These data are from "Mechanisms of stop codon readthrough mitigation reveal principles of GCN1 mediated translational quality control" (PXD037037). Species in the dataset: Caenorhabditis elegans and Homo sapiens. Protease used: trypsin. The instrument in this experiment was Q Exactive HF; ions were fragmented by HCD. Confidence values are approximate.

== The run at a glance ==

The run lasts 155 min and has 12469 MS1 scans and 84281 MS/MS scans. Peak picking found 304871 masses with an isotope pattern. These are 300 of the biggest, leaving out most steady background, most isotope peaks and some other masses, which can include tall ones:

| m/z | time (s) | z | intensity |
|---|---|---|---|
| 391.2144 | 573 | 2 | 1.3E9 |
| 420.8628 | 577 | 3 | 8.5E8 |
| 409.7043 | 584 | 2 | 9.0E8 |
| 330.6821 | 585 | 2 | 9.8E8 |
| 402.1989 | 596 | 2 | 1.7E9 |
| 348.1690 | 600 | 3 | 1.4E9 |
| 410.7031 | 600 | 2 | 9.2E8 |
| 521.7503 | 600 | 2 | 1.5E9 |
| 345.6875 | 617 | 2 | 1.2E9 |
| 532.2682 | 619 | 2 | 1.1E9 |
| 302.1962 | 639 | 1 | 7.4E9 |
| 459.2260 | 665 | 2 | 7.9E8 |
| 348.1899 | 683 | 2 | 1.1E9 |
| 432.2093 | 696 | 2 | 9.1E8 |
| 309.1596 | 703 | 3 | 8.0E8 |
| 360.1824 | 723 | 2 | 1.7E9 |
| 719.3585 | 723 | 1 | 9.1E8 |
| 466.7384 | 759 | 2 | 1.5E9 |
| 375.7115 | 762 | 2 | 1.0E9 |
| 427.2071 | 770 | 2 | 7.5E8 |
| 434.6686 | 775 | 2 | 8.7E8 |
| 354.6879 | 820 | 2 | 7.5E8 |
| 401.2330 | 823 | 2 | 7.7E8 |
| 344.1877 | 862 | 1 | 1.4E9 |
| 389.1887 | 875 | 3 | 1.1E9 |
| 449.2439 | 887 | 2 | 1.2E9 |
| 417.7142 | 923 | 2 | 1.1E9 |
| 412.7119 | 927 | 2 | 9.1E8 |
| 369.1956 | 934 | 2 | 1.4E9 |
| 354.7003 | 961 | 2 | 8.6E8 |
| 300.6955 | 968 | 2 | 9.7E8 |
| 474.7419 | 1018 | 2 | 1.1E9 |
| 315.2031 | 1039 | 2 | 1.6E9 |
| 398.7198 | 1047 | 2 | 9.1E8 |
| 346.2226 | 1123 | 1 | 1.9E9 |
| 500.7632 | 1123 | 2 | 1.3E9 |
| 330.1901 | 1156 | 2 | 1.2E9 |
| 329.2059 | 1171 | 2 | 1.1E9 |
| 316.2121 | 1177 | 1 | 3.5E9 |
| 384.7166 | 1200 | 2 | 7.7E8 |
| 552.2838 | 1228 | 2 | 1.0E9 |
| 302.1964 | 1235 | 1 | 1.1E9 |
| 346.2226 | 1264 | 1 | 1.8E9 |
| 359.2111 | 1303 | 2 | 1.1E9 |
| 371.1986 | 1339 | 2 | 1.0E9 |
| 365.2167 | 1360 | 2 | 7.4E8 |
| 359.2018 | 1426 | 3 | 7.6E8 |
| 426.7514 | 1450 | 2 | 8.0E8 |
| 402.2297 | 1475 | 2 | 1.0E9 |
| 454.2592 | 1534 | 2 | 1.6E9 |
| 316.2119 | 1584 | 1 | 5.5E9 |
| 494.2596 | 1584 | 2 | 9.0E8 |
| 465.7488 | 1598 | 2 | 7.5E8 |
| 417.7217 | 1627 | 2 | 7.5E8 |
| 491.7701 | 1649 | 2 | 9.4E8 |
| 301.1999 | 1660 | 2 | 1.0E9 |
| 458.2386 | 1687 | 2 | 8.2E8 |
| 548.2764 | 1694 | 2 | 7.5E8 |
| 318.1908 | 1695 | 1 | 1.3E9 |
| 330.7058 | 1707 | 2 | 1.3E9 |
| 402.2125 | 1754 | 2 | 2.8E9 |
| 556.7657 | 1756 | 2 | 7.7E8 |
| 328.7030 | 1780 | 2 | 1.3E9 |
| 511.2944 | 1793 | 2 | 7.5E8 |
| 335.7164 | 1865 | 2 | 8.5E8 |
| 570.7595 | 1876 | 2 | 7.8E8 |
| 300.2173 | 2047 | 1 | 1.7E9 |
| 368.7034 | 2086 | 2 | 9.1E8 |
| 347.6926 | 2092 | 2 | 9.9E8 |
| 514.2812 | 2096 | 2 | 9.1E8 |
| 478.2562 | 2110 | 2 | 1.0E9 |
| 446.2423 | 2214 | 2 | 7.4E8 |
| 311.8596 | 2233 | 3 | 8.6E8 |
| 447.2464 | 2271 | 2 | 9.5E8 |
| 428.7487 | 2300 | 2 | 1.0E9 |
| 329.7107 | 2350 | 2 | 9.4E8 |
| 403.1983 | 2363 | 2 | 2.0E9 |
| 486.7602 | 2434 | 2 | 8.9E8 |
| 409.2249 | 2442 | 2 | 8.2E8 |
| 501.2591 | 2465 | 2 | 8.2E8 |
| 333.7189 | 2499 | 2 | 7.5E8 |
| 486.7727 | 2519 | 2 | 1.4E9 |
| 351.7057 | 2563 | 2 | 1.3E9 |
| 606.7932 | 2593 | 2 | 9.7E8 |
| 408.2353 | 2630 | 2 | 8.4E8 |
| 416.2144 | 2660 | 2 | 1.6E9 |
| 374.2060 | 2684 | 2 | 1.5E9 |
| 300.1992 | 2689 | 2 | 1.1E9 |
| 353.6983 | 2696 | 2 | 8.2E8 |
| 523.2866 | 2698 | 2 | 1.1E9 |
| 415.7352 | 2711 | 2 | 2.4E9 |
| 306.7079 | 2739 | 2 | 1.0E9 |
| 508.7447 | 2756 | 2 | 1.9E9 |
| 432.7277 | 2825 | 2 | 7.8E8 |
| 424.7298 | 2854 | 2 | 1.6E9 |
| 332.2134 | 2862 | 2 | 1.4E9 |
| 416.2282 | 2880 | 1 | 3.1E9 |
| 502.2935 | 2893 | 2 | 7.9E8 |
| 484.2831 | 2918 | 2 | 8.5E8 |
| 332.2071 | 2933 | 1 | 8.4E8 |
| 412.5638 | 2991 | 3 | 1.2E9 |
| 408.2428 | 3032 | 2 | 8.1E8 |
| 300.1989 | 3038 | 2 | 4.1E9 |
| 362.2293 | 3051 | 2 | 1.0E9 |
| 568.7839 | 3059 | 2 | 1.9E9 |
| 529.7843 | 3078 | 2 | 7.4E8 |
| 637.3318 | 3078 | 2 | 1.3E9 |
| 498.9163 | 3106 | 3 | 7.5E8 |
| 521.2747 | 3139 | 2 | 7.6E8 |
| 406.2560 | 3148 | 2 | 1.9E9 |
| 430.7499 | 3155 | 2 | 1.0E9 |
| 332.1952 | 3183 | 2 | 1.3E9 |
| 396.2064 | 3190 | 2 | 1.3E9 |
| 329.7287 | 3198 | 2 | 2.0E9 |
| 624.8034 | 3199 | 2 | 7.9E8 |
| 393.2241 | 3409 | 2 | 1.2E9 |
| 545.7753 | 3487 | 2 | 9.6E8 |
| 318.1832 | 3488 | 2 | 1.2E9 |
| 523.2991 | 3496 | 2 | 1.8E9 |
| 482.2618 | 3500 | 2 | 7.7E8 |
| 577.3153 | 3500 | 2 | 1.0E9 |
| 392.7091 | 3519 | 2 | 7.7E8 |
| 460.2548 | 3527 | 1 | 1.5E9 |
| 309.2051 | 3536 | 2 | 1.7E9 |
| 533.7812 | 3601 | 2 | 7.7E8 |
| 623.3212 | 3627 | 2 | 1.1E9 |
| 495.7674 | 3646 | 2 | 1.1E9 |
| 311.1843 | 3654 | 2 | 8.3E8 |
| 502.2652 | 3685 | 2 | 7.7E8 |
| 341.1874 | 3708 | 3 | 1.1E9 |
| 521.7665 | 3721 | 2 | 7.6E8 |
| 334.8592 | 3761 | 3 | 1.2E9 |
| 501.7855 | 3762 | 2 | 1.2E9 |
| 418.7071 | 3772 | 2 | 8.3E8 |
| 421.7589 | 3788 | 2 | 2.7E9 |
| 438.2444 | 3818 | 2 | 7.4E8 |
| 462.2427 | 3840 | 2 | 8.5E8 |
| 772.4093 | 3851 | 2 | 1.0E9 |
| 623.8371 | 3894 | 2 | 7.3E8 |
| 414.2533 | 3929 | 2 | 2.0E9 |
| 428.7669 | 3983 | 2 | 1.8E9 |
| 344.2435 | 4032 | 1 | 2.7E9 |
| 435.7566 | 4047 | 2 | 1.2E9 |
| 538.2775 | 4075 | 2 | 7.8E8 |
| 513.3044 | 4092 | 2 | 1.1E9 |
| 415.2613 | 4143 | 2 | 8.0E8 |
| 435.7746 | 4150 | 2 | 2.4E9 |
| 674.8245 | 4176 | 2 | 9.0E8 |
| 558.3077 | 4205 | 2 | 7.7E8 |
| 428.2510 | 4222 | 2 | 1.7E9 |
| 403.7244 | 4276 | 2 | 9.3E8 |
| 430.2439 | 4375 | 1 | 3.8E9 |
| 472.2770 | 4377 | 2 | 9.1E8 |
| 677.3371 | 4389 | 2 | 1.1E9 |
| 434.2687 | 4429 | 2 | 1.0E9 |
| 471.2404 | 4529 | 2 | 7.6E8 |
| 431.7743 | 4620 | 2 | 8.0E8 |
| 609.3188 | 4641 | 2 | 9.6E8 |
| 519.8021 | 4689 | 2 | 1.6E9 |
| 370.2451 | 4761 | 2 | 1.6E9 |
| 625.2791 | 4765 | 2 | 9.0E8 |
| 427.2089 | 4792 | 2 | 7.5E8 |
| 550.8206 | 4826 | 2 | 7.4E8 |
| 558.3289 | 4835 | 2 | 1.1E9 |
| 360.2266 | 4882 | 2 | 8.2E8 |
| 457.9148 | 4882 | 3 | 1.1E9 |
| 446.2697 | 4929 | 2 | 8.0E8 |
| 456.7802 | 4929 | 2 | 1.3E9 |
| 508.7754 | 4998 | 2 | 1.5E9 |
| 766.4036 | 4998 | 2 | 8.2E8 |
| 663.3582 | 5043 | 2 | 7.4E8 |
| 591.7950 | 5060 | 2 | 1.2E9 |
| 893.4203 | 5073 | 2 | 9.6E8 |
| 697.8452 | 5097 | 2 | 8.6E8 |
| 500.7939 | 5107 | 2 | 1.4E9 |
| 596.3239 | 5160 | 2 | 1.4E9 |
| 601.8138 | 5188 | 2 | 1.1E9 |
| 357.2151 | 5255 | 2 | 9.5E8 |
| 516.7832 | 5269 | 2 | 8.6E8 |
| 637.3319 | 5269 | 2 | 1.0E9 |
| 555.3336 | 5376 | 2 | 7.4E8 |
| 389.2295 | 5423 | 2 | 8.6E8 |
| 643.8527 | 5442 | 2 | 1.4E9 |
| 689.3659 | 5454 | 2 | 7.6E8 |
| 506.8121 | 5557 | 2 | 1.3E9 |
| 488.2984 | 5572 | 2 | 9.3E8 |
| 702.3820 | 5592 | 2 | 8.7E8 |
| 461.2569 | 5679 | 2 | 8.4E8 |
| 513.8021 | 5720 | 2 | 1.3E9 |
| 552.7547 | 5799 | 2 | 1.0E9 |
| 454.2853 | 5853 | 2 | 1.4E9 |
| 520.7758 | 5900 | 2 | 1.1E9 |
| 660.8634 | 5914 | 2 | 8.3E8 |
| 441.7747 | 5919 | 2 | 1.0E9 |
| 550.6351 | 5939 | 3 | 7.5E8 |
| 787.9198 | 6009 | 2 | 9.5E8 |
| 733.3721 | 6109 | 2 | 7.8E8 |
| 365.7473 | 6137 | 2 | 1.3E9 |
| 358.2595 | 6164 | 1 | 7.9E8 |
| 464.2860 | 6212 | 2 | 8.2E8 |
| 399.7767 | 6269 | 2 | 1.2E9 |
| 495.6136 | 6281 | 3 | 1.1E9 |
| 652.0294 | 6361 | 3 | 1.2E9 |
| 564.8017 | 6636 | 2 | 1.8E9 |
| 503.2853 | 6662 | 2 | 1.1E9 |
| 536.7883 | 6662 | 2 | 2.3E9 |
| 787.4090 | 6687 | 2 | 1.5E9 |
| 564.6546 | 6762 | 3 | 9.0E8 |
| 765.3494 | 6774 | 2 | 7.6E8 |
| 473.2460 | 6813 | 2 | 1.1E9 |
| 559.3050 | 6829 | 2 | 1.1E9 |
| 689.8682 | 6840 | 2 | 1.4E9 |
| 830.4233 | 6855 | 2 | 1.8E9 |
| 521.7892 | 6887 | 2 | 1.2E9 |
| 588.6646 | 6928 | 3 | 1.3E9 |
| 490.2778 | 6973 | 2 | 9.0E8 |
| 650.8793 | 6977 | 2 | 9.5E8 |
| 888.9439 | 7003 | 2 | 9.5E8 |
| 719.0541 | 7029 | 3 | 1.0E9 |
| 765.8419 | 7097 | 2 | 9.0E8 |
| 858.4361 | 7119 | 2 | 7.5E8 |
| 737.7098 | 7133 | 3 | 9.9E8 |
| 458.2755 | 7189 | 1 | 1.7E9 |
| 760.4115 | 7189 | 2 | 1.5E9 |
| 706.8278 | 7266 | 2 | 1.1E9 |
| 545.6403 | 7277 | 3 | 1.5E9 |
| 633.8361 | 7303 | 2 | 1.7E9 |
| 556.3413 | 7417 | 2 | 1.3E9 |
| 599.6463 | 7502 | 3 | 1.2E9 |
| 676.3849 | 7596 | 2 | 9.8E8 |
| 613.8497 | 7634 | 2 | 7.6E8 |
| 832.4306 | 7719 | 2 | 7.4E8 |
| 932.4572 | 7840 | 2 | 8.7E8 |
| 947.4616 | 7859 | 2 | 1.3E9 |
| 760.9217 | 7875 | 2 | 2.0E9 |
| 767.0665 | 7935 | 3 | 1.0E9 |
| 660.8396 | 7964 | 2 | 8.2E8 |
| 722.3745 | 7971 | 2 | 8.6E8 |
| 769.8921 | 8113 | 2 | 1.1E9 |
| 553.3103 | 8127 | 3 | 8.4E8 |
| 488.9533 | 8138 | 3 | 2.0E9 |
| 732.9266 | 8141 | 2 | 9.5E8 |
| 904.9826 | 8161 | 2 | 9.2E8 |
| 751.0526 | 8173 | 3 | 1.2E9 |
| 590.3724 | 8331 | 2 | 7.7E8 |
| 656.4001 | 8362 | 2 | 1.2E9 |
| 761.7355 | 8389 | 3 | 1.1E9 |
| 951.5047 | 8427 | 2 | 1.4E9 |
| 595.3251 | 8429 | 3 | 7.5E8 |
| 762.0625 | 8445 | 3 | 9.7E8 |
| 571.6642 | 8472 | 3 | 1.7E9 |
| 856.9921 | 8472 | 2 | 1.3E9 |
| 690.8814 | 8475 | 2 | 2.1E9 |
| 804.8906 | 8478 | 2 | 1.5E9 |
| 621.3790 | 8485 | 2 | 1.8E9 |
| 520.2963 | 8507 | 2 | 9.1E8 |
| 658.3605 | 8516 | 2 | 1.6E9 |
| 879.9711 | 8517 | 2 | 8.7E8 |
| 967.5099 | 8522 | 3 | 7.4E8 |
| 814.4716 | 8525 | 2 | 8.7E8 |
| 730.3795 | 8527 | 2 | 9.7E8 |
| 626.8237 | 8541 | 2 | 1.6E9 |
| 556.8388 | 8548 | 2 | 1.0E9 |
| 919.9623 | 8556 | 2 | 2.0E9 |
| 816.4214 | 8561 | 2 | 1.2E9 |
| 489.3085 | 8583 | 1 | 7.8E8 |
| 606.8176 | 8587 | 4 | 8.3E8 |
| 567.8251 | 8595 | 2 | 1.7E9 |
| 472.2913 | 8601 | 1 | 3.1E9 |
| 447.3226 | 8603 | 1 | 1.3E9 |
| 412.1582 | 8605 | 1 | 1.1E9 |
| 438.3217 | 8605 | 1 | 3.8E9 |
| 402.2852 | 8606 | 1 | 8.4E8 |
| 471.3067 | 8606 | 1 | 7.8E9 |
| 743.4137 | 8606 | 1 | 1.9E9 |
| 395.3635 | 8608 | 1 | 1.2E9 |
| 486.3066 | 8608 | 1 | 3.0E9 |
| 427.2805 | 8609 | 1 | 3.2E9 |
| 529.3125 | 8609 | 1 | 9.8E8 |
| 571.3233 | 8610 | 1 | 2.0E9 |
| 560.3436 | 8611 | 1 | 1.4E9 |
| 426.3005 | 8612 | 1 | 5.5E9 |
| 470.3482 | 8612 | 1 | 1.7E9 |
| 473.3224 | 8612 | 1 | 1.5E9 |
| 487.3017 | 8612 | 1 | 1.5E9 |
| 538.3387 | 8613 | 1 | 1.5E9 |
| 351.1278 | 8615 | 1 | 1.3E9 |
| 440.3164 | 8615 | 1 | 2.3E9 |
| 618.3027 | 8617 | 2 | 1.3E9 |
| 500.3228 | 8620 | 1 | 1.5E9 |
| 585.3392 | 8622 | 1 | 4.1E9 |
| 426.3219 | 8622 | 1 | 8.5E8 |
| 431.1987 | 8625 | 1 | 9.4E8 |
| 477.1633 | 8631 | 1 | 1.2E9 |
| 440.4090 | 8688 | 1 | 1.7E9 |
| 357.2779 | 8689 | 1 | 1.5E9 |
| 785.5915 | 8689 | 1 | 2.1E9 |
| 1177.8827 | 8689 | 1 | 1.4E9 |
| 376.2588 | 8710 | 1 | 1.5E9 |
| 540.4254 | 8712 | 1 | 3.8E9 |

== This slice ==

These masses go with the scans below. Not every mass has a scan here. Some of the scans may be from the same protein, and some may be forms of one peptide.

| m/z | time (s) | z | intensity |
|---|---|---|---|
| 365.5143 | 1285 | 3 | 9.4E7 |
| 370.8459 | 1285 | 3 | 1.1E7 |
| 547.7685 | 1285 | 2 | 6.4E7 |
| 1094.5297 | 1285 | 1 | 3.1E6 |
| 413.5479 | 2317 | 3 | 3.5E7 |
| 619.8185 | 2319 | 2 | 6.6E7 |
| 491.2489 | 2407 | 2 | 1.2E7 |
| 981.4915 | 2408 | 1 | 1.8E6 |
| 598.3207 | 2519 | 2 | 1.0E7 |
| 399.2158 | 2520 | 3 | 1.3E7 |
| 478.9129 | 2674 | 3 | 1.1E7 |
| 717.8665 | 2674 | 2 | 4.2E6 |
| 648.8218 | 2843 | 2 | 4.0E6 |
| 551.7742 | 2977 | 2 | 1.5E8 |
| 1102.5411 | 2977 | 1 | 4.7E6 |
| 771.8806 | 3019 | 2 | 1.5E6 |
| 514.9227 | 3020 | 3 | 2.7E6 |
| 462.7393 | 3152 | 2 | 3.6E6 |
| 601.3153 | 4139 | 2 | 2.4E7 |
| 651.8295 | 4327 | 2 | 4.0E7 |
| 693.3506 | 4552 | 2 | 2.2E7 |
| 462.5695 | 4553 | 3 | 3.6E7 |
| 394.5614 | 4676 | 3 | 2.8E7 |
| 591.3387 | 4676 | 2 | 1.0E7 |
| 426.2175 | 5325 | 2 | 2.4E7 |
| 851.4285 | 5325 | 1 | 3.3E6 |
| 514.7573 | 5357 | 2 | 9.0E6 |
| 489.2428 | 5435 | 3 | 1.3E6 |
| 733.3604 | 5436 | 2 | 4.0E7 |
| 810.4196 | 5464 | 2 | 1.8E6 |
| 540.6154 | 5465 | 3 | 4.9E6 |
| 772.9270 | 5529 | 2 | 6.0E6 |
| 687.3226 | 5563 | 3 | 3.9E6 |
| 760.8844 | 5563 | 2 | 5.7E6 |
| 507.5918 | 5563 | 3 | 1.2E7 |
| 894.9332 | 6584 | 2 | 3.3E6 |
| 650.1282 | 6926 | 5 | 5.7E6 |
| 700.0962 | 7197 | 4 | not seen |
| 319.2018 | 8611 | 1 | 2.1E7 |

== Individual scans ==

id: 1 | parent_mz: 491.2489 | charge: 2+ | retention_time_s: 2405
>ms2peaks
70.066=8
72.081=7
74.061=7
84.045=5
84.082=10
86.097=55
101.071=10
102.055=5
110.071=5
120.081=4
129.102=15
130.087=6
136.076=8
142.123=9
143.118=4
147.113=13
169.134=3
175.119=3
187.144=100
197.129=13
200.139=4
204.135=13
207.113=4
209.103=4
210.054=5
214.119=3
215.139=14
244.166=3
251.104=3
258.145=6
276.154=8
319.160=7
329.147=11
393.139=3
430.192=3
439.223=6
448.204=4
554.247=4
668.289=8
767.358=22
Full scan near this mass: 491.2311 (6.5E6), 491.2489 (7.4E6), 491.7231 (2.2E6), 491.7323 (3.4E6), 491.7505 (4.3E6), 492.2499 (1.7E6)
Assignments:
147.113	y1 +K
276.154	y2 +E
439.223	y3 +Y
554.247	y4 +D
668.289	y5 +N
767.358	y6 +V
215.139	b2 +TI
129.102	y1-18
130.087	y1-17
258.145	y2-18
197.129	b2-18
74.061	a1
187.144	a2
214.119	int(VN)
329.147	int(VND)
393.139	int(NDY)
72.081	Imm-V
84.045	Imm-E-18
84.082	Imm-K-17
86.097	Imm-L/I
102.055	Imm-E
136.076	Imm-Y
Match: TIVNDYEK
Match probability: 99%
From: Large ribosomal subunit protein bL19m (mrpl-19, Q95Y83)

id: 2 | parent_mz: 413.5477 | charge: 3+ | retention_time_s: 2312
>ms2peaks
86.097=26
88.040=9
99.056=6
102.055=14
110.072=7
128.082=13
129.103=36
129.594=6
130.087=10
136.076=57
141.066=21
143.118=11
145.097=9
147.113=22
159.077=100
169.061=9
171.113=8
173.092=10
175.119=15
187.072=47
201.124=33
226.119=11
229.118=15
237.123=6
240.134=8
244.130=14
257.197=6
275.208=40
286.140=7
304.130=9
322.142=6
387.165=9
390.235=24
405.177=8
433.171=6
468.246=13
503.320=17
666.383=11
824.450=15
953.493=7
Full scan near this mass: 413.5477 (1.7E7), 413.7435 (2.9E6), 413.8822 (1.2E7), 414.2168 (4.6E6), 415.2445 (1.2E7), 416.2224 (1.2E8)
Assignments:
147.113	y1 +K
275.208	y2 +K
390.235	y3 +D
503.320	y4 +I
666.383	y5 +Y
824.450	y7 +GT
953.493	y8 +E
187.072	b2 +DA
286.140	b3 +V
129.103	y1-18
130.087	y1-17
257.197	y2-18
129.594	y2-17^2
468.246	y8-18^2
169.061	b2-18
88.040	a1
159.077	a2
143.118	int(AV-28)
171.113	int(AV)
201.124	int(VE-28)
229.118	int(VE)
244.130	int(DK)
304.130	int(GTY-18)
322.142	int(GTY)
86.097	Imm-L/I
102.055	Imm-E
136.076	Imm-Y
Match: DAVEGTYIDKK
Match probability: 99%
From: Small ribosomal subunit protein uS17 (rps-11, Q20206)

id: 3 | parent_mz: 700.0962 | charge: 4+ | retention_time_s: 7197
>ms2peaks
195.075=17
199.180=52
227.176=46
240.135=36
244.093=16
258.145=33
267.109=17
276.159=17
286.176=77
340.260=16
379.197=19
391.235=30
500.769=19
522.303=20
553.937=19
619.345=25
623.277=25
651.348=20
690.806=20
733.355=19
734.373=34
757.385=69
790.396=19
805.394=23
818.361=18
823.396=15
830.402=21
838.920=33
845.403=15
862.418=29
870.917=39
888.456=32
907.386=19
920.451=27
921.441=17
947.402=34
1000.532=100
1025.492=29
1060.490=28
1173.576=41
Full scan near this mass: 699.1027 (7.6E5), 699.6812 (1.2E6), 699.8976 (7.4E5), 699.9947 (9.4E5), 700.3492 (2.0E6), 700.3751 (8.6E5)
Assignments:
619.345	y5
734.373	y6 +D
862.418	y7 +Q
1025.492	y8 +Y
267.109	b2 +HE
623.277	b5 +NIE
823.396	b7 +LS
733.355	b13^2
830.402	b15^2 +HG
553.937	b15^3
845.403	y7-17
805.394	b7-18
240.135	int(SVA-18)
258.145	int(SVA)
Match: HENIELSVATHYAHGIYQDTETLR
Match probability: 90%
From: Putative endoplasmic reticulum metallopeptidase 1-A (B0495.7, Q09216)

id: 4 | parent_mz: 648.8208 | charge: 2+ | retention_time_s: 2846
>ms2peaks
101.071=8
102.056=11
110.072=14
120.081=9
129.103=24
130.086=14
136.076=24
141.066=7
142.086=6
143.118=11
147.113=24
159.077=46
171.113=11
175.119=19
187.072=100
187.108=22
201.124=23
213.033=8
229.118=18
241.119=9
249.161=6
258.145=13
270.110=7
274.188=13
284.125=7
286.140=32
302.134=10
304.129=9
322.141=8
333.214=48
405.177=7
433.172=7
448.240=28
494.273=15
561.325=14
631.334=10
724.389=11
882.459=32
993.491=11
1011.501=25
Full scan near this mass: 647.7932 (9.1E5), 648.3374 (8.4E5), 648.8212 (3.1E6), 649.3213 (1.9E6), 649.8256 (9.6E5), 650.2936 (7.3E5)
Compared with scan 2, the neutral mass is about 58.01 Da heavier. The peaks in common include that scan's b2, b3 and y1. Shifted by that mass: scan 2's y2 to 333.214, y3 to 448.240, y4 to 561.325, y5 to 724.389, y7 to 882.459.
Assignments:
147.113	y1 +K
333.214	y2 +K[Carboxymethyl]
448.240	y3 +D
561.325	y4 +I
724.389	y5 +Y
882.459	y7 +GT
1011.501	y8 +E
187.072	b2 +DA
286.140	b3 +V
129.103	y1-18
130.086	y1-17
993.491	y8-18
159.077	a2
258.145	a3
143.118	int(AV-28)
171.113	int(AV)
201.124	int(VE-28)
229.118	int(VE)
302.134	int(DK[Carboxymethyl])
304.129	int(GTY-18)
322.141	int(GTY)
102.056	Imm-E
136.076	Imm-Y
Match: DAVEGTYIDK[Carboxymethyl]K
Match probability: 75%
From: Small ribosomal subunit protein uS17 (rps-11, Q20206), if the peptide is right

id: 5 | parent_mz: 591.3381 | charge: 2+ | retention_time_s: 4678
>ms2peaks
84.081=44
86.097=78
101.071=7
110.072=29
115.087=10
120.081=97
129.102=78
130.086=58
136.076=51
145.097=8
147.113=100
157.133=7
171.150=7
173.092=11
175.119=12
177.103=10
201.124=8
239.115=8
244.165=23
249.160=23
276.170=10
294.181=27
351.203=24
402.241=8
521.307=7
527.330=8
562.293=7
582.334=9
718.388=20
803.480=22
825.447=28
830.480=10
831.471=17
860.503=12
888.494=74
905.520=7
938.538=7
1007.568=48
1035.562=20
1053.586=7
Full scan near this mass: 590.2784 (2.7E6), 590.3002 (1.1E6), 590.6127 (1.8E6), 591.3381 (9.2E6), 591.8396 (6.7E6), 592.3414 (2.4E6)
Assignments:
147.113	y1 +K
294.181	y2 +F
351.203	y3 +G
521.307	y5 +GL
905.520	y8 +REV
562.293	b4
718.388	b6 +VG
831.471	b7 +L
888.494	b8 +G
1035.562	b9 +F
129.102	y1-18
130.086	y1-17
276.170	y2-18
249.160	a2
803.480	a7
860.503	a8
1007.568	a9
582.334	precursor-18^2
84.081	Imm-K-17
86.097	Imm-L/I
120.081	Imm-F
136.076	Imm-Y
Match: YIREVGLGFK
Match probability: 99%
From: Small ribosomal subunit protein uS17 (rps-11, Q20206)

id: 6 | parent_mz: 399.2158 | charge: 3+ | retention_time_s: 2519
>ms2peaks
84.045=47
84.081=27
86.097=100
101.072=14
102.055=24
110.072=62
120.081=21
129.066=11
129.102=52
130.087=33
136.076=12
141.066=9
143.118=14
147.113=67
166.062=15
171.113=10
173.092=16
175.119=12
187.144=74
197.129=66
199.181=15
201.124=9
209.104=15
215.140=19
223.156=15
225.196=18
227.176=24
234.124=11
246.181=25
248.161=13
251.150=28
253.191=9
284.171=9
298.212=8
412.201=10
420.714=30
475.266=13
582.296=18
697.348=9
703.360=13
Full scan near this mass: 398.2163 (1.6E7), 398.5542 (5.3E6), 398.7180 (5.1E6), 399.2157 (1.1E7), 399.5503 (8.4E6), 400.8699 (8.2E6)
Assignments:
147.113	y1 +K
246.181	y2 +V
703.360	y6
420.714	y7^2 +H
129.102	y1-18
130.087	y1-17
412.201	y7-17^2
475.266	b4-18
102.055	a1
215.140	a2
84.045	Imm-E-18
84.081	Imm-K-17
86.097	Imm-L/I
101.072	Imm-Q
110.072	Imm-H
Match: ELLHAQEEVK
Match probability: 90%
From: Probable 26S proteasome regulatory subunit 6B (rpt-3, P46502)

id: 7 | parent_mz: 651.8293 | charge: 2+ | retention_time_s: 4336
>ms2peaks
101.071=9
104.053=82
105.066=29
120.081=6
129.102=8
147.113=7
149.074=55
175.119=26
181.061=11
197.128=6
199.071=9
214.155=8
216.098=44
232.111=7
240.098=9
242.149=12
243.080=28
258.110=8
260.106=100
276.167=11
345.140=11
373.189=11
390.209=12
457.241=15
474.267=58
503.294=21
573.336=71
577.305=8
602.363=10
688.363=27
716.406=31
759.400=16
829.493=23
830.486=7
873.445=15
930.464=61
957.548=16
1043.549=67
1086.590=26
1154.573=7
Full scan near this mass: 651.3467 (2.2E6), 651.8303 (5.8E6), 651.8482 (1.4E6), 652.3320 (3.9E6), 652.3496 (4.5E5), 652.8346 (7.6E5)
Assignments:
175.119	y1 +R
276.167	y2 +T
474.267	y4 +PT
573.336	y5 +V
688.363	y6 +D
759.400	y7 +A
873.445	y8 +N
930.464	y9 +G
1043.549	y10 +L
260.106	b2 +MQ
373.189	b3 +L
457.241	y4-17
1154.573	y11-17
577.305	y11-18^2
243.080	b2-17
232.111	a2
197.128	int(VP)
214.155	int(QL-28)
242.149	int(QL)
101.071	Imm-Q
104.053	Imm-M
Match: MQLGNADVPTTR
Match probability: 99%
From: Complex I-B14.7 (nduf-11, Q17512)

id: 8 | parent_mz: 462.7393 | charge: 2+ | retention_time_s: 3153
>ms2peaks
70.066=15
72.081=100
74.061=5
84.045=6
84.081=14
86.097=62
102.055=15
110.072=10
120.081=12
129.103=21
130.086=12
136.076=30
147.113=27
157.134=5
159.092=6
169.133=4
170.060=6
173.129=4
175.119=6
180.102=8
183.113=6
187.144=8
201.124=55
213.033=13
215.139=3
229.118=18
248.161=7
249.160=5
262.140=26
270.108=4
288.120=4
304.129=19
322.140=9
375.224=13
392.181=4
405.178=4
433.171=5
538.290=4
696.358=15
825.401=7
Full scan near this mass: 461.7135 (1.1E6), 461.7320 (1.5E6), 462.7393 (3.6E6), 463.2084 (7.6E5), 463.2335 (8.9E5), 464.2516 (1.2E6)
Assignments:
147.113	y1 +K
262.140	y2 +D
375.224	y3 +I
538.290	y4 +Y
696.358	y6 +GT
825.401	y7 +E
229.118	b2 +VE
129.103	y1-18
130.086	y1-17
201.124	a2
270.108	int(EGT-18)
288.120	int(EGT)
304.129	int(GTY-18)
322.140	int(GTY)
392.181	int(YID)
72.081	Imm-V
74.061	Imm-T
84.045	Imm-E-18
84.081	Imm-K-17
86.097	Imm-L/I
102.055	Imm-E
136.076	Imm-Y
Match: VEGTYIDK
Match probability: 99%
From: Small ribosomal subunit protein uS17 (rps-11, Q20206)

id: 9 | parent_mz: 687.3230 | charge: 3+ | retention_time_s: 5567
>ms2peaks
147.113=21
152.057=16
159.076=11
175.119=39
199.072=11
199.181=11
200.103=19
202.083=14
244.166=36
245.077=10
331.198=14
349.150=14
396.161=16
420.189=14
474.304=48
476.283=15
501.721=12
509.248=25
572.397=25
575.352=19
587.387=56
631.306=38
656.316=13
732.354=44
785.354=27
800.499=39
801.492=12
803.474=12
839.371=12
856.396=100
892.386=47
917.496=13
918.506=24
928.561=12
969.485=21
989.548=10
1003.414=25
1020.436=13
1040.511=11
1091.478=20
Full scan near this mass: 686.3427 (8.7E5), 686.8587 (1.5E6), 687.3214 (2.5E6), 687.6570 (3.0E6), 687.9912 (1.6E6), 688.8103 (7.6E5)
Assignments:
147.113	y1 +K
244.166	y2 +P
331.198	y3 +S
631.306	y6 +GEN
732.354	y7 +T
892.386	y8 +C[Carbamidomethyl]
1020.436	y9 +Q
1091.478	y10 +A
202.083	b2 +NS
396.161	b4 +GH
509.248	b5 +L
656.316	b6 +F
785.354	b7 +E
856.396	b8 +A
969.485	b9 +I
1040.511	b10 +A
1003.414	y9-17
501.721	y9-18^2
839.371	b8-17
420.189	b8-17^2
159.076	int(TG)
200.103	int(AQ)
Match: NSGHLFEAIAQC[Carbamidomethyl]TGENSPK
Match probability: 99%
From: Glutaredoxin domain-containing protein (glrx-21, Q9N4P2)

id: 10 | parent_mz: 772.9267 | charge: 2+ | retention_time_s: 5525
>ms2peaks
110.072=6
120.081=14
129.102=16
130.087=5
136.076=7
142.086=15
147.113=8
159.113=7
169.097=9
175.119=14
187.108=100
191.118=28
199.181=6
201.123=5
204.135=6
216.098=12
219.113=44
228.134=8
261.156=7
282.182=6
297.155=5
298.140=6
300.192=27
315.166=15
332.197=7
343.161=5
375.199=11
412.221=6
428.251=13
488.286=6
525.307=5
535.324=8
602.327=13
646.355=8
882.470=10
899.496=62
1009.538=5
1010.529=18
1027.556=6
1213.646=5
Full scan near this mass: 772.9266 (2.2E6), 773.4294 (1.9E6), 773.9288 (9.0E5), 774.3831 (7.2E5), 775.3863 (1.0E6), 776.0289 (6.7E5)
Assignments:
147.113	y1 +K
261.156	y2 +N
375.199	y3 +N
488.286	y4 +L
602.327	y5 +N
899.496	y8 +PTV
1027.556	y9 +Q
1213.646	y10 +K[Carboxymethyl]
219.113	b2 +AF
332.197	b3 +L
646.355	b5 +K[Carboxymethyl]Q
129.102	y1-18
130.087	y1-17
882.470	y8-17
1009.538	y9-18
1010.529	y9-17
191.118	a2
201.123	int(TV)
228.134	int(NL)
300.192	int(LK[Carboxymethyl])
315.166	int(K[Carboxymethyl]Q)
412.221	int(K[Carboxymethyl]QP)
428.251	int(LK[Carboxymethyl]Q)
525.307	int(LK[Carboxymethyl]QP)
120.081	Imm-F
Match: AFLK[Carboxymethyl]QPTVNLNNK
Match probability: 75%
From: Small ribosomal subunit protein uS17 (rps-11, Q20206), if the peptide is right

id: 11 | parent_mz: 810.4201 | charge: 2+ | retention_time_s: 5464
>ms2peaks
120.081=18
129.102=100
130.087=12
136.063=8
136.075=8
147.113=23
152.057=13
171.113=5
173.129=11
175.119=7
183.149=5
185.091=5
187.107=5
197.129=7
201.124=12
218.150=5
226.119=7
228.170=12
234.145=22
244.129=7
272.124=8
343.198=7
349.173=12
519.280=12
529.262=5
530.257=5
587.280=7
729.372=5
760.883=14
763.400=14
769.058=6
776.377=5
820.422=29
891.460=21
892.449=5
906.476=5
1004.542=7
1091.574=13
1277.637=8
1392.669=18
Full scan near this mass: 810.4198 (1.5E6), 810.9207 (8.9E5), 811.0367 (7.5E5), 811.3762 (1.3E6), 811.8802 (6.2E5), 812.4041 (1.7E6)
Assignments:
147.113	y1 +K
234.145	y2 +S
349.173	y3 +D
519.280	y5 +GL
763.400	y7 +PF
820.422	y8 +G
891.460	y9 +A
1004.542	y10 +L
1091.574	y11 +S
1277.637	y13 +GE
1392.669	y14 +D
760.883	y15^2 +K
228.170	b2 +VK
343.198	b3 +D
529.262	b5 +GE
729.372	b7 +SL
129.102	y1-18
130.087	y1-17
171.113	int(GL)
173.129	int(SL-28)
201.124	int(SL)
226.119	int(AGP)
244.129	int(KD)
120.081	Imm-F
Match: VKDGESLAGPFGLDSK
Match probability: 99%
From: Complex I-B14.7 (nduf-11, Q17512)

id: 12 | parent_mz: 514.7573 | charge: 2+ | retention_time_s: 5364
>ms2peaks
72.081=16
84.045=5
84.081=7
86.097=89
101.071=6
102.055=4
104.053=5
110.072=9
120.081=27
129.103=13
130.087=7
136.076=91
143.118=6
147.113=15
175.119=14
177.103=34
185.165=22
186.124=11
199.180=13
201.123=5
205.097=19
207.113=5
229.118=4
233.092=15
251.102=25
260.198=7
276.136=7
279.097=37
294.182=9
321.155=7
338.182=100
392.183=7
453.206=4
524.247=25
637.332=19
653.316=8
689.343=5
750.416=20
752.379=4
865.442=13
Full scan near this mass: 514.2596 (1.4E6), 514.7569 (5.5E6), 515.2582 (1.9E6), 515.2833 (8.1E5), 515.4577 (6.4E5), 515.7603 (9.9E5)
Assignments:
175.119	y1 +R
338.182	y2 +Y
453.206	y3 +D
524.247	y4 +A
637.332	y5 +I
750.416	y6 +L
865.442	y7 +D
279.097	b2 +YD
392.183	b3 +L
321.155	y2-17
251.102	a2
201.123	int(DL-28)
229.118	int(DL)
86.097	Imm-L/I
136.076	Imm-Y
Match: YDLIADYR
Match probability: 99%
From: Large ribosomal subunit protein bL19m (mrpl-19, Q95Y83)

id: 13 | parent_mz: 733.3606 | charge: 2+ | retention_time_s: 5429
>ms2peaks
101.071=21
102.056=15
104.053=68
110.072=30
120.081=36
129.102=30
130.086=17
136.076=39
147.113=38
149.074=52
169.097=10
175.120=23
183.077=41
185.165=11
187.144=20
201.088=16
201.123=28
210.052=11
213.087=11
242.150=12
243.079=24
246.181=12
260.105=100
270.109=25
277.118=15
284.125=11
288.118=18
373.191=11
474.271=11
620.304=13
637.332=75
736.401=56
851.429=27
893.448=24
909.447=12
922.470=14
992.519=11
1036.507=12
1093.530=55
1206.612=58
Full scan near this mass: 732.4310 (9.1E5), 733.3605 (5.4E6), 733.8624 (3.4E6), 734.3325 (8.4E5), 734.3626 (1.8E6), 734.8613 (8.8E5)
Against scan 7, the neutral mass is about 163.06 Da heavier. The peaks in common include scan 7's b2 and b3. Moved by the same mass: that scan's y4 to 637.332 (y5 here), y5 to 736.401 (y6 here), y6 to 851.429 (y7 here), y7 to 922.470 (y8 here), y8 to 1036.507 (y9 here).
Assignments:
637.332	y5
736.401	y6 +V
851.429	y7 +D
922.470	y8 +A
1036.507	y9 +N
1093.530	y10 +G
1206.612	y11 +L
260.105	b2 +MQ
373.191	b3 +L
620.304	y5-17
243.079	b2-17
242.150	int(QL)
101.071	Imm-Q
104.053	Imm-M
136.076	Imm-Y
Match: MQLGNADVPTTRY
Match probability: 99%
From: Complex I-B14.7 (nduf-11, Q17512)

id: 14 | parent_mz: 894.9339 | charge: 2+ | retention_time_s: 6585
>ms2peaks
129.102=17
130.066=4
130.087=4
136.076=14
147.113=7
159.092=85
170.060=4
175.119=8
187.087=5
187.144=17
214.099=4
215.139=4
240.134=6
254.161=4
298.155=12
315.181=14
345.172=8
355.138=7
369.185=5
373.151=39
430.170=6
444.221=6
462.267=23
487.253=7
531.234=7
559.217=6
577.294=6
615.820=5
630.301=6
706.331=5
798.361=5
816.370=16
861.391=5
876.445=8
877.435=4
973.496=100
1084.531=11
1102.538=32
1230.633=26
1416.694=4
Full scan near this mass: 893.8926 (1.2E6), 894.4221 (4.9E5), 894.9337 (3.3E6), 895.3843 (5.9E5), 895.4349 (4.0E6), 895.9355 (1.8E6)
Assignments:
175.119	y1 +R
462.267	y4 +SVT
577.294	y5 +D
706.331	y6 +E
876.445	y8 +GL
973.496	y9 +P
487.253	y9^2
1102.538	y10 +E
1230.633	y11 +K
615.820	y11^2
373.151	b3 +ADW
816.370	b6 +WKE
1084.531	y10-18
355.138	b3-18
798.361	b6-18
315.181	int(WK)
444.221	int(WKE)
630.301	int(WWKE)
159.092	Imm-W
Match: ADWWKEPGLEDSVTR
Match probability: 99%
From: Complex I-B14.7 (nduf-11, Q17512)

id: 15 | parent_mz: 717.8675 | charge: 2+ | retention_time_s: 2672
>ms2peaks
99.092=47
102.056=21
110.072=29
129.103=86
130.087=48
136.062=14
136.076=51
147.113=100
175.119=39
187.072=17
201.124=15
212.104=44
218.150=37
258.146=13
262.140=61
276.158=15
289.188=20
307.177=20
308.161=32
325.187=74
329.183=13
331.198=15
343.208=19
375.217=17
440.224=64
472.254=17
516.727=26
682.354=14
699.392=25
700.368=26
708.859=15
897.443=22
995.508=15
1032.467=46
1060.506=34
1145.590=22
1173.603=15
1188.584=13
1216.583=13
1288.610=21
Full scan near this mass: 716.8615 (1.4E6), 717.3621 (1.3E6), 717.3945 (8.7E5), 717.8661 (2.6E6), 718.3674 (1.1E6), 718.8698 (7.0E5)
Relative to scan 8, this peptide measures about 510.26 Da heavier. Shared peaks include that scan's y1, y2 and y3.
Assignments:
147.113	y1 +K
262.140	y2 +D
375.217	y3 +I
995.508	y9
682.354	y12^2 +PRD
440.224	b4
897.443	b9
1060.506	b10 +Y
1173.603	b11 +I
1288.610	b12 +D
129.103	y1-18
130.087	y1-17
1145.590	a11
708.859	precursor-18^2
102.056	Imm-E
136.076	Imm-Y
Match: APRDAVEGTYIDK
Match probability: 99%
From: Small ribosomal subunit protein uS17 (rps-11, Q20206)

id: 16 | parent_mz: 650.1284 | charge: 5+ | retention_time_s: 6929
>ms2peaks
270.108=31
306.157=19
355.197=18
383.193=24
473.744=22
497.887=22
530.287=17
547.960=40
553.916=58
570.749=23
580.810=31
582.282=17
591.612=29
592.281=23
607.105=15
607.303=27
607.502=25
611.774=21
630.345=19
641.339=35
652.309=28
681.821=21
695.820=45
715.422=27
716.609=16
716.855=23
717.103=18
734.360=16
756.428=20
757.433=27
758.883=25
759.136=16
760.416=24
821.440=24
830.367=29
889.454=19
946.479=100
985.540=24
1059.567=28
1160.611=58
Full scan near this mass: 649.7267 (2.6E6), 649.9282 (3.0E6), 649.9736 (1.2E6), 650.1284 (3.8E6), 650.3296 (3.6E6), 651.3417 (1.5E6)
Assignments:
760.416	y6
889.454	y7 +E
946.479	y8 +G
473.744	y8^2
1059.567	y9 +I
530.287	y9^2
1160.611	y10 +T
580.810	y10^2
630.345	y11^2 +V
821.440	y15^2
547.960	y15^3
383.193	b4
355.197	a4
270.108	int(PGD)
306.157	int(PAH)
Match: N[Deamidated]VPAHC[Carbamidomethyl]SPAFRDIHPGDLVTIGEC[Carbamidomethyl]RPLSK at M+2
Match probability: 90%
From: Small ribosomal subunit protein uS17 (rps-11, Q20206)

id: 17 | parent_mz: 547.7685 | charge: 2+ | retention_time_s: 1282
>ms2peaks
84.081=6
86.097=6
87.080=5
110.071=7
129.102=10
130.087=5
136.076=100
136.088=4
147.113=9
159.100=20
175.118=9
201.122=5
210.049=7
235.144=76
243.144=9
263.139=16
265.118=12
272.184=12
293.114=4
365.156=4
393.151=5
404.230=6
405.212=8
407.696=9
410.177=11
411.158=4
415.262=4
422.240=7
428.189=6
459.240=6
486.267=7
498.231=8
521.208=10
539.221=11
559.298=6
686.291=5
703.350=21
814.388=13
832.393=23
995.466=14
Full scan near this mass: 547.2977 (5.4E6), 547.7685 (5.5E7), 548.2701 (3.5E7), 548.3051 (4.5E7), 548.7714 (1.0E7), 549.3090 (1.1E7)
Assignments:
147.113	y1 +K
422.240	y3 +QF
559.298	y4 +H
703.350	y6 +GS
832.393	y7 +E
498.231	y8^2 +Y
263.139	b2 +VY
129.102	y1-18
130.087	y1-17
404.230	y3-18
405.212	y3-17
814.388	y7-18
407.696	y7-18^2
235.144	a2
265.118	int(YE-28)
293.114	int(YE)
410.177	int(GSHQ)
411.158	int(EGSH)
84.081	Imm-K-17
110.071	Imm-H
136.076	Imm-Y
Match: VYEGSHQFK
Match probability: 99%
From: Complex I-B14.7 (nduf-11, Q17512)

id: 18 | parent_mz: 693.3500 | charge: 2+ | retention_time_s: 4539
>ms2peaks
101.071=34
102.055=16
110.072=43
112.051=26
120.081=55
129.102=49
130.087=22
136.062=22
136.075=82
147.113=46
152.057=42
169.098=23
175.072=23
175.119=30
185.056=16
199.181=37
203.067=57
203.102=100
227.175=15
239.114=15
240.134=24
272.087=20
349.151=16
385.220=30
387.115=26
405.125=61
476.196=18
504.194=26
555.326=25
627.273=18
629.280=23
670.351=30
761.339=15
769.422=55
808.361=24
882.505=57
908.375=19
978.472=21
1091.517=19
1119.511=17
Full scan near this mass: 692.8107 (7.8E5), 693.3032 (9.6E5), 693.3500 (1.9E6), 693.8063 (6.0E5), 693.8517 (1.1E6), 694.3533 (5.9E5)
Assignments:
147.113	y1 +K
385.220	y3 +HT
555.326	y5 +GL
670.351	y6 +D
769.422	y7 +V
882.505	y8 +I
203.067	b2 +DS
405.125	b4 +SD
504.194	b5 +V
129.102	y1-18
130.087	y1-17
185.056	b2-18
272.087	b3-18
387.115	b4-18
175.072	a2
476.196	a5
239.114	int(HT)
110.072	Imm-H
Match: DSSDVIVDGLHTK
Match probability: 99%
From: Large ribosomal subunit protein uL24m (mrpl-24, P91353)

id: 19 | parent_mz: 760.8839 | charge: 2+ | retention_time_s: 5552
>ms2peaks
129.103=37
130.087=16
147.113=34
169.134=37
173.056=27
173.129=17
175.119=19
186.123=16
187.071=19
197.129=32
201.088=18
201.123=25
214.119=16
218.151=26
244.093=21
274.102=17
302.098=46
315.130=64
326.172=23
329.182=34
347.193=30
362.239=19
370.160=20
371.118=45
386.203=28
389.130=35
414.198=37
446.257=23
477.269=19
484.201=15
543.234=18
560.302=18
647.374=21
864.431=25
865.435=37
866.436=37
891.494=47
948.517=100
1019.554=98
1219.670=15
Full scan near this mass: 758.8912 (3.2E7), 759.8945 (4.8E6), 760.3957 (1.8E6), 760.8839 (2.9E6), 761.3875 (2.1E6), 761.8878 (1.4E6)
Assignments:
147.113	y1 +K
362.239	y3 +SK
477.269	y4 +D
647.374	y6 +GL
891.494	y8 +PF
948.517	y9 +G
1019.554	y10 +A
1219.670	y12 +SL
173.056	b2 +DG
302.098	b3 +E
389.130	b4 +S
129.103	y1-18
130.087	y1-17
371.118	b4-18
484.201	b5-18
274.102	a3
173.129	int(SL-28)
187.071	int(GE)
201.123	int(SL)
329.182	int(SLAG)
Match: DGESLAGPFGLDSKK
Match probability: 99%
From: Complex I-B14.7 (nduf-11, Q17512)

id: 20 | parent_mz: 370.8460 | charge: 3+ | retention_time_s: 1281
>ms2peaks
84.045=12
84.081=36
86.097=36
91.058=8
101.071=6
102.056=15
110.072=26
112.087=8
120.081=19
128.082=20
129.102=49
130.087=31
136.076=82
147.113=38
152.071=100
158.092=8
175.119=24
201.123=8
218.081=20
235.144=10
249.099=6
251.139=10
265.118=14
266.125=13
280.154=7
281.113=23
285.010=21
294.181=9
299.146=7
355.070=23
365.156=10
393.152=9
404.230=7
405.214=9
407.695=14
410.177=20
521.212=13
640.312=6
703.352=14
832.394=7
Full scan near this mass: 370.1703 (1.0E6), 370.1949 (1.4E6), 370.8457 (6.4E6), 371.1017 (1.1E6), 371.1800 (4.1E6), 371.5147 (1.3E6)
Assignments: none made
Match: none found

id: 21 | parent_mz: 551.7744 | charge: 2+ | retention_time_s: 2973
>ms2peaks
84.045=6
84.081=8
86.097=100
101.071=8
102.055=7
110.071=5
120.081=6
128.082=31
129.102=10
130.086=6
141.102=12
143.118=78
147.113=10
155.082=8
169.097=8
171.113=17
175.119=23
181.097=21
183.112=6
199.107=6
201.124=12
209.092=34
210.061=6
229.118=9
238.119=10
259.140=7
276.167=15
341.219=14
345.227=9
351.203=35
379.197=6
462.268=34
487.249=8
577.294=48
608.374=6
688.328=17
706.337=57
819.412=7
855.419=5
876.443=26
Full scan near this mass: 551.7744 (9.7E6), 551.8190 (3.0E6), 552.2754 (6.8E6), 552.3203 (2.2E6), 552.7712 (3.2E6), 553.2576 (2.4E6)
Against scan 14, the neutral mass is about 686.32 Da lighter. The peaks in common include scan 14's y1, y4, y5, y6, y8 and y9^2.
Assignments:
175.119	y1 +R
276.167	y2 +T
462.268	y4 +SV
577.294	y5 +D
706.337	y6 +E
876.443	y8 +GL
487.249	y9^2 +P
259.140	y2-17
688.328	y6-18
209.092	b2-18
379.197	b4-18
102.055	a1
199.107	a2
143.118	int(GL-28)
155.082	int(PG)
171.113	int(GL)
183.112	int(VT-18)
201.124	int(VT)
84.045	Imm-E-18
86.097	Imm-L/I
Match: EPGLEDSVTR
Match probability: 99%
From: Complex I-B14.7 (nduf-11, Q17512)

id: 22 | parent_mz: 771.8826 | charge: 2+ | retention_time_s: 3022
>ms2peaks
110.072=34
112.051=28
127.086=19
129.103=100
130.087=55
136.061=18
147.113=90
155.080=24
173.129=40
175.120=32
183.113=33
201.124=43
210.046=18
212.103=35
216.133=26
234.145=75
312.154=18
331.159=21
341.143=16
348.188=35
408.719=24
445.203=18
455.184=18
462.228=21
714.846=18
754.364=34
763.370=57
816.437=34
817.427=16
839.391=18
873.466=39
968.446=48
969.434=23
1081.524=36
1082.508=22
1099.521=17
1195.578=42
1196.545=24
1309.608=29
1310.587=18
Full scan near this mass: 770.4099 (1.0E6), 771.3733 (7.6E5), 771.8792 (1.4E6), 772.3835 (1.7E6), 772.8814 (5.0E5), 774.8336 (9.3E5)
Assignments:
147.113	y1 +K
234.145	y2 +S
348.188	y3 +N
462.228	y4 +N
714.846	y12^2
212.103	b3 +GGP
455.184	b5 +NE
839.391	b8 +LRD
968.446	b9 +E
1081.524	b10 +L
1195.578	b11 +N
1309.608	b12 +N
129.103	y1-18
130.087	y1-17
216.133	y2-18
331.159	y3-17
445.203	y4-17
763.370	precursor-17^2
127.086	int(GP-28)
155.080	int(GP)
341.143	int(PNE)
Match: GGPNELRDELNNSK
Match probability: 99%
From: Putative endoplasmic reticulum metallopeptidase 1-A (B0495.7, Q09216)

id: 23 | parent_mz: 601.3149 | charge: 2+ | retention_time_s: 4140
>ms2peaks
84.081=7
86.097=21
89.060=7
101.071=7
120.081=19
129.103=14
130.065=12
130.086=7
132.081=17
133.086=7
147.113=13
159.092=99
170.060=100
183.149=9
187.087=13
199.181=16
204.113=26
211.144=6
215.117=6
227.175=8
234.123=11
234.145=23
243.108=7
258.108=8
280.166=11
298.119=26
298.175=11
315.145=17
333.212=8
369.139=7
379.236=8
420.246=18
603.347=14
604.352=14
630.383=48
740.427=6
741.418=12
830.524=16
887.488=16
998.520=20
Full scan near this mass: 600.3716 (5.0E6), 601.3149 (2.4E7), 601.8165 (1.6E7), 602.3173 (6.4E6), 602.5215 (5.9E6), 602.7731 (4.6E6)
Assignments:
147.113	y1 +K
234.145	y2 +S
333.212	y3 +V
420.246	y4 +S
630.383	y6 +PL
887.488	y8 +EQ
315.145	b2 +WQ
129.103	y1-18
130.086	y1-17
740.427	y7-18
741.418	y7-17
998.520	y9-17
298.119	b2-17
183.149	int(PL-28)
211.144	int(PL)
258.108	int(QE)
280.166	int(PLS-18)
298.175	int(PLS)
84.081	Imm-K-17
86.097	Imm-L/I
101.071	Imm-Q
159.092	Imm-W
Match: WQEQPLSVSK
Match probability: 99%
From: Large ribosomal subunit protein uL24m (mrpl-24, P91353)

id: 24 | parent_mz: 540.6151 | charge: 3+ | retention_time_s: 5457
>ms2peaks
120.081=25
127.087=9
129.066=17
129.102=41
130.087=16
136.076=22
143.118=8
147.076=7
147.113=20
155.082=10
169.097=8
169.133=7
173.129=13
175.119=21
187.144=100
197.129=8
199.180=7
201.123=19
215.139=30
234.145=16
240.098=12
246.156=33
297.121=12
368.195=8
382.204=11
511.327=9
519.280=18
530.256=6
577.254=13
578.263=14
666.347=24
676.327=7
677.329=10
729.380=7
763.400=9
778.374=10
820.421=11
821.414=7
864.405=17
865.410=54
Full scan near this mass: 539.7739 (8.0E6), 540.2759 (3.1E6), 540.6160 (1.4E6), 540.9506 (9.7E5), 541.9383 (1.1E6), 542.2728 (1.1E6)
The same neutral mass as scan 11, at another charge and at about the same time. Recurring here: scan 11's b7, y1, y2, y5, y7 and y8.
Assignments:
147.113	y1 +K
234.145	y2 +S
519.280	y5 +GLD
666.347	y6 +F
763.400	y7 +P
382.204	y7^2
820.421	y8 +G
729.380	b7
129.102	y1-18
130.087	y1-17
120.081	Imm-F
Match: VKDGESLAGPFGLDSK
Match probability: 90%
From: Complex I-B14.7 (nduf-11, Q17512)

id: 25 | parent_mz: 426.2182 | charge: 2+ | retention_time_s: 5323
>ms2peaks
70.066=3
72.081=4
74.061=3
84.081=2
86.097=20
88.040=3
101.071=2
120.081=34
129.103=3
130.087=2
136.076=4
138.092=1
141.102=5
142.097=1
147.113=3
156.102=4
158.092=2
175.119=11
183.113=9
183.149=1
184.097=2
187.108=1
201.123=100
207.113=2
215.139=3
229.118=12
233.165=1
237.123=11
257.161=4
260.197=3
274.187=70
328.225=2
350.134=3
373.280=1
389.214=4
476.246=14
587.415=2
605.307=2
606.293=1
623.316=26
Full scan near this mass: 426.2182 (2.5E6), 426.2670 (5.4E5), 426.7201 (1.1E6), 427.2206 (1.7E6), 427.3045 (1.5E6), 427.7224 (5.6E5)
Assignments:
175.119	y1 +R
274.187	y2 +V
389.214	y3 +D
476.246	y4 +S
623.316	y5 +F
229.118	b2 +DL
158.092	y1-17
257.161	y2-17
605.307	y5-18
606.293	y5-17
88.040	a1
201.123	a2
350.134	int(FSD)
72.081	Imm-V
86.097	Imm-L/I
120.081	Imm-F
Match: DLFSDVR
Match probability: 99%
From: Glutaredoxin domain-containing protein (glrx-21, Q9N4P2)

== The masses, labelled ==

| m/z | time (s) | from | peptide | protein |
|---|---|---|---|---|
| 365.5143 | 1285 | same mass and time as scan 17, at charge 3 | VYEGSHQFK | nduf-11 |
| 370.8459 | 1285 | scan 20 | unknown | - |
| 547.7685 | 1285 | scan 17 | VYEGSHQFK | nduf-11 |
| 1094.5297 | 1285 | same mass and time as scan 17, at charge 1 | VYEGSHQFK | nduf-11 |
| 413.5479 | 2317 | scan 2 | DAVEGTYIDKK | rps-11 |
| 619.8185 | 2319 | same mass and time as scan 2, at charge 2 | DAVEGTYIDKK | rps-11 |
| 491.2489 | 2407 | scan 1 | TIVNDYEK | mrpl-19 |
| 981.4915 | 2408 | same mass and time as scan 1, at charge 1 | TIVNDYEK | mrpl-19 |
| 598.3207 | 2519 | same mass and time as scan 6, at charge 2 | ELLHAQEEVK | rpt-3 |
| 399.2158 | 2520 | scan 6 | ELLHAQEEVK | rpt-3 |
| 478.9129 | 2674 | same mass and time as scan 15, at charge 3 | APRDAVEGTYIDK | rps-11 |
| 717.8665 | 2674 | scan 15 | APRDAVEGTYIDK | rps-11 |
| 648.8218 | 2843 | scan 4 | DAVEGTYIDK[Carboxymethyl]K (uncertain) | rps-11, if the peptide is right |
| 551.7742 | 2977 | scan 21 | EPGLEDSVTR | nduf-11 |
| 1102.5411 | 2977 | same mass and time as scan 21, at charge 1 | EPGLEDSVTR | nduf-11 |
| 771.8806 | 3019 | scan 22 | GGPNELRDELNNSK | B0495.7 |
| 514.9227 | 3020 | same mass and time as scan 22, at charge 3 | GGPNELRDELNNSK | B0495.7 |
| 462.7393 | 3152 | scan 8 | VEGTYIDK | rps-11 |
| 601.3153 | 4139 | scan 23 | WQEQPLSVSK | mrpl-24 |
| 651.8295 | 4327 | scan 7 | MQLGNADVPTTR | nduf-11 |
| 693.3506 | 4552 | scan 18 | DSSDVIVDGLHTK | mrpl-24 |
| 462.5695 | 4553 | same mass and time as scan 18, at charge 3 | DSSDVIVDGLHTK | mrpl-24 |
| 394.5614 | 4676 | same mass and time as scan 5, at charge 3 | YIREVGLGFK | rps-11 |
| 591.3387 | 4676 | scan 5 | YIREVGLGFK | rps-11 |
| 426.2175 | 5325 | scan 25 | DLFSDVR | glrx-21 |
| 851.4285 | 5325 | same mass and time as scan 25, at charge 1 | DLFSDVR | glrx-21 |
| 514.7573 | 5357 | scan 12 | YDLIADYR | mrpl-19 |
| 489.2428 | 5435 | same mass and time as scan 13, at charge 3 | MQLGNADVPTTRY | nduf-11 |
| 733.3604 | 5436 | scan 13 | MQLGNADVPTTRY | nduf-11 |
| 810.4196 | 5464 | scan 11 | VKDGESLAGPFGLDSK | nduf-11 |
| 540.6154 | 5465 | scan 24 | VKDGESLAGPFGLDSK | nduf-11 |
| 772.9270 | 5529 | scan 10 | AFLK[Carboxymethyl]QPTVNLNNK (uncertain) | rps-11, if the peptide is right |
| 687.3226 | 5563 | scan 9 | NSGHLFEAIAQC[Carbamidomethyl]TGENSPK | glrx-21 |
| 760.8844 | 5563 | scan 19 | DGESLAGPFGLDSKK | nduf-11 |
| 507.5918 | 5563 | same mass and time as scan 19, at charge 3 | DGESLAGPFGLDSKK | nduf-11 |
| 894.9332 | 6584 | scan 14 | ADWWKEPGLEDSVTR | nduf-11 |
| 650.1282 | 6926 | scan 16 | N[Deamidated]VPAHC[Carbamidomethyl]SPAFRDIHPGDLVTIGEC[Carbamidomethyl]RPLSK at M+2 | rps-11 |
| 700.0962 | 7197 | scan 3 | HENIELSVATHYAHGIYQDTETLR | B0495.7 |
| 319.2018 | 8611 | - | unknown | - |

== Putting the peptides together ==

- Scans 1 and 12: 2 peptides of Large ribosomal subunit protein bL19m (mrpl-19, Q95Y83). These scans cover residues 233-248 of its 288 residues.
- Scans 2, 5, 8, 15 and 16: 5 peptides of Small ribosomal subunit protein uS17 (rps-11, Q20206). These scans cover residues 33-56 and 105-133 of its 155 residues. Scans 4 and 10 may belong here too.
- Scans 3 and 22: 2 peptides of Putative endoplasmic reticulum metallopeptidase 1-A (B0495.7, Q09216). These scans cover residues 6-19 and 834-857 of its 895 residues.
- Scans 7, 11, 13, 14, 17, 19, 21 and 24: 7 peptides of Complex I-B14.7 (nduf-11, Q17512). These scans cover residues 32-46, 69-85, 106-114 and 315-327 of its 327 residues.
- Scans 9 and 25: 2 peptides of Glutaredoxin domain-containing protein (glrx-21, Q9N4P2). These scans cover residues 38-44 and 100-118 of its 119 residues.
- Scans 18 and 23: 2 peptides of Large ribosomal subunit protein uL24m (mrpl-24, P91353). These scans cover residues 135-147 and 166-175 of its 278 residues.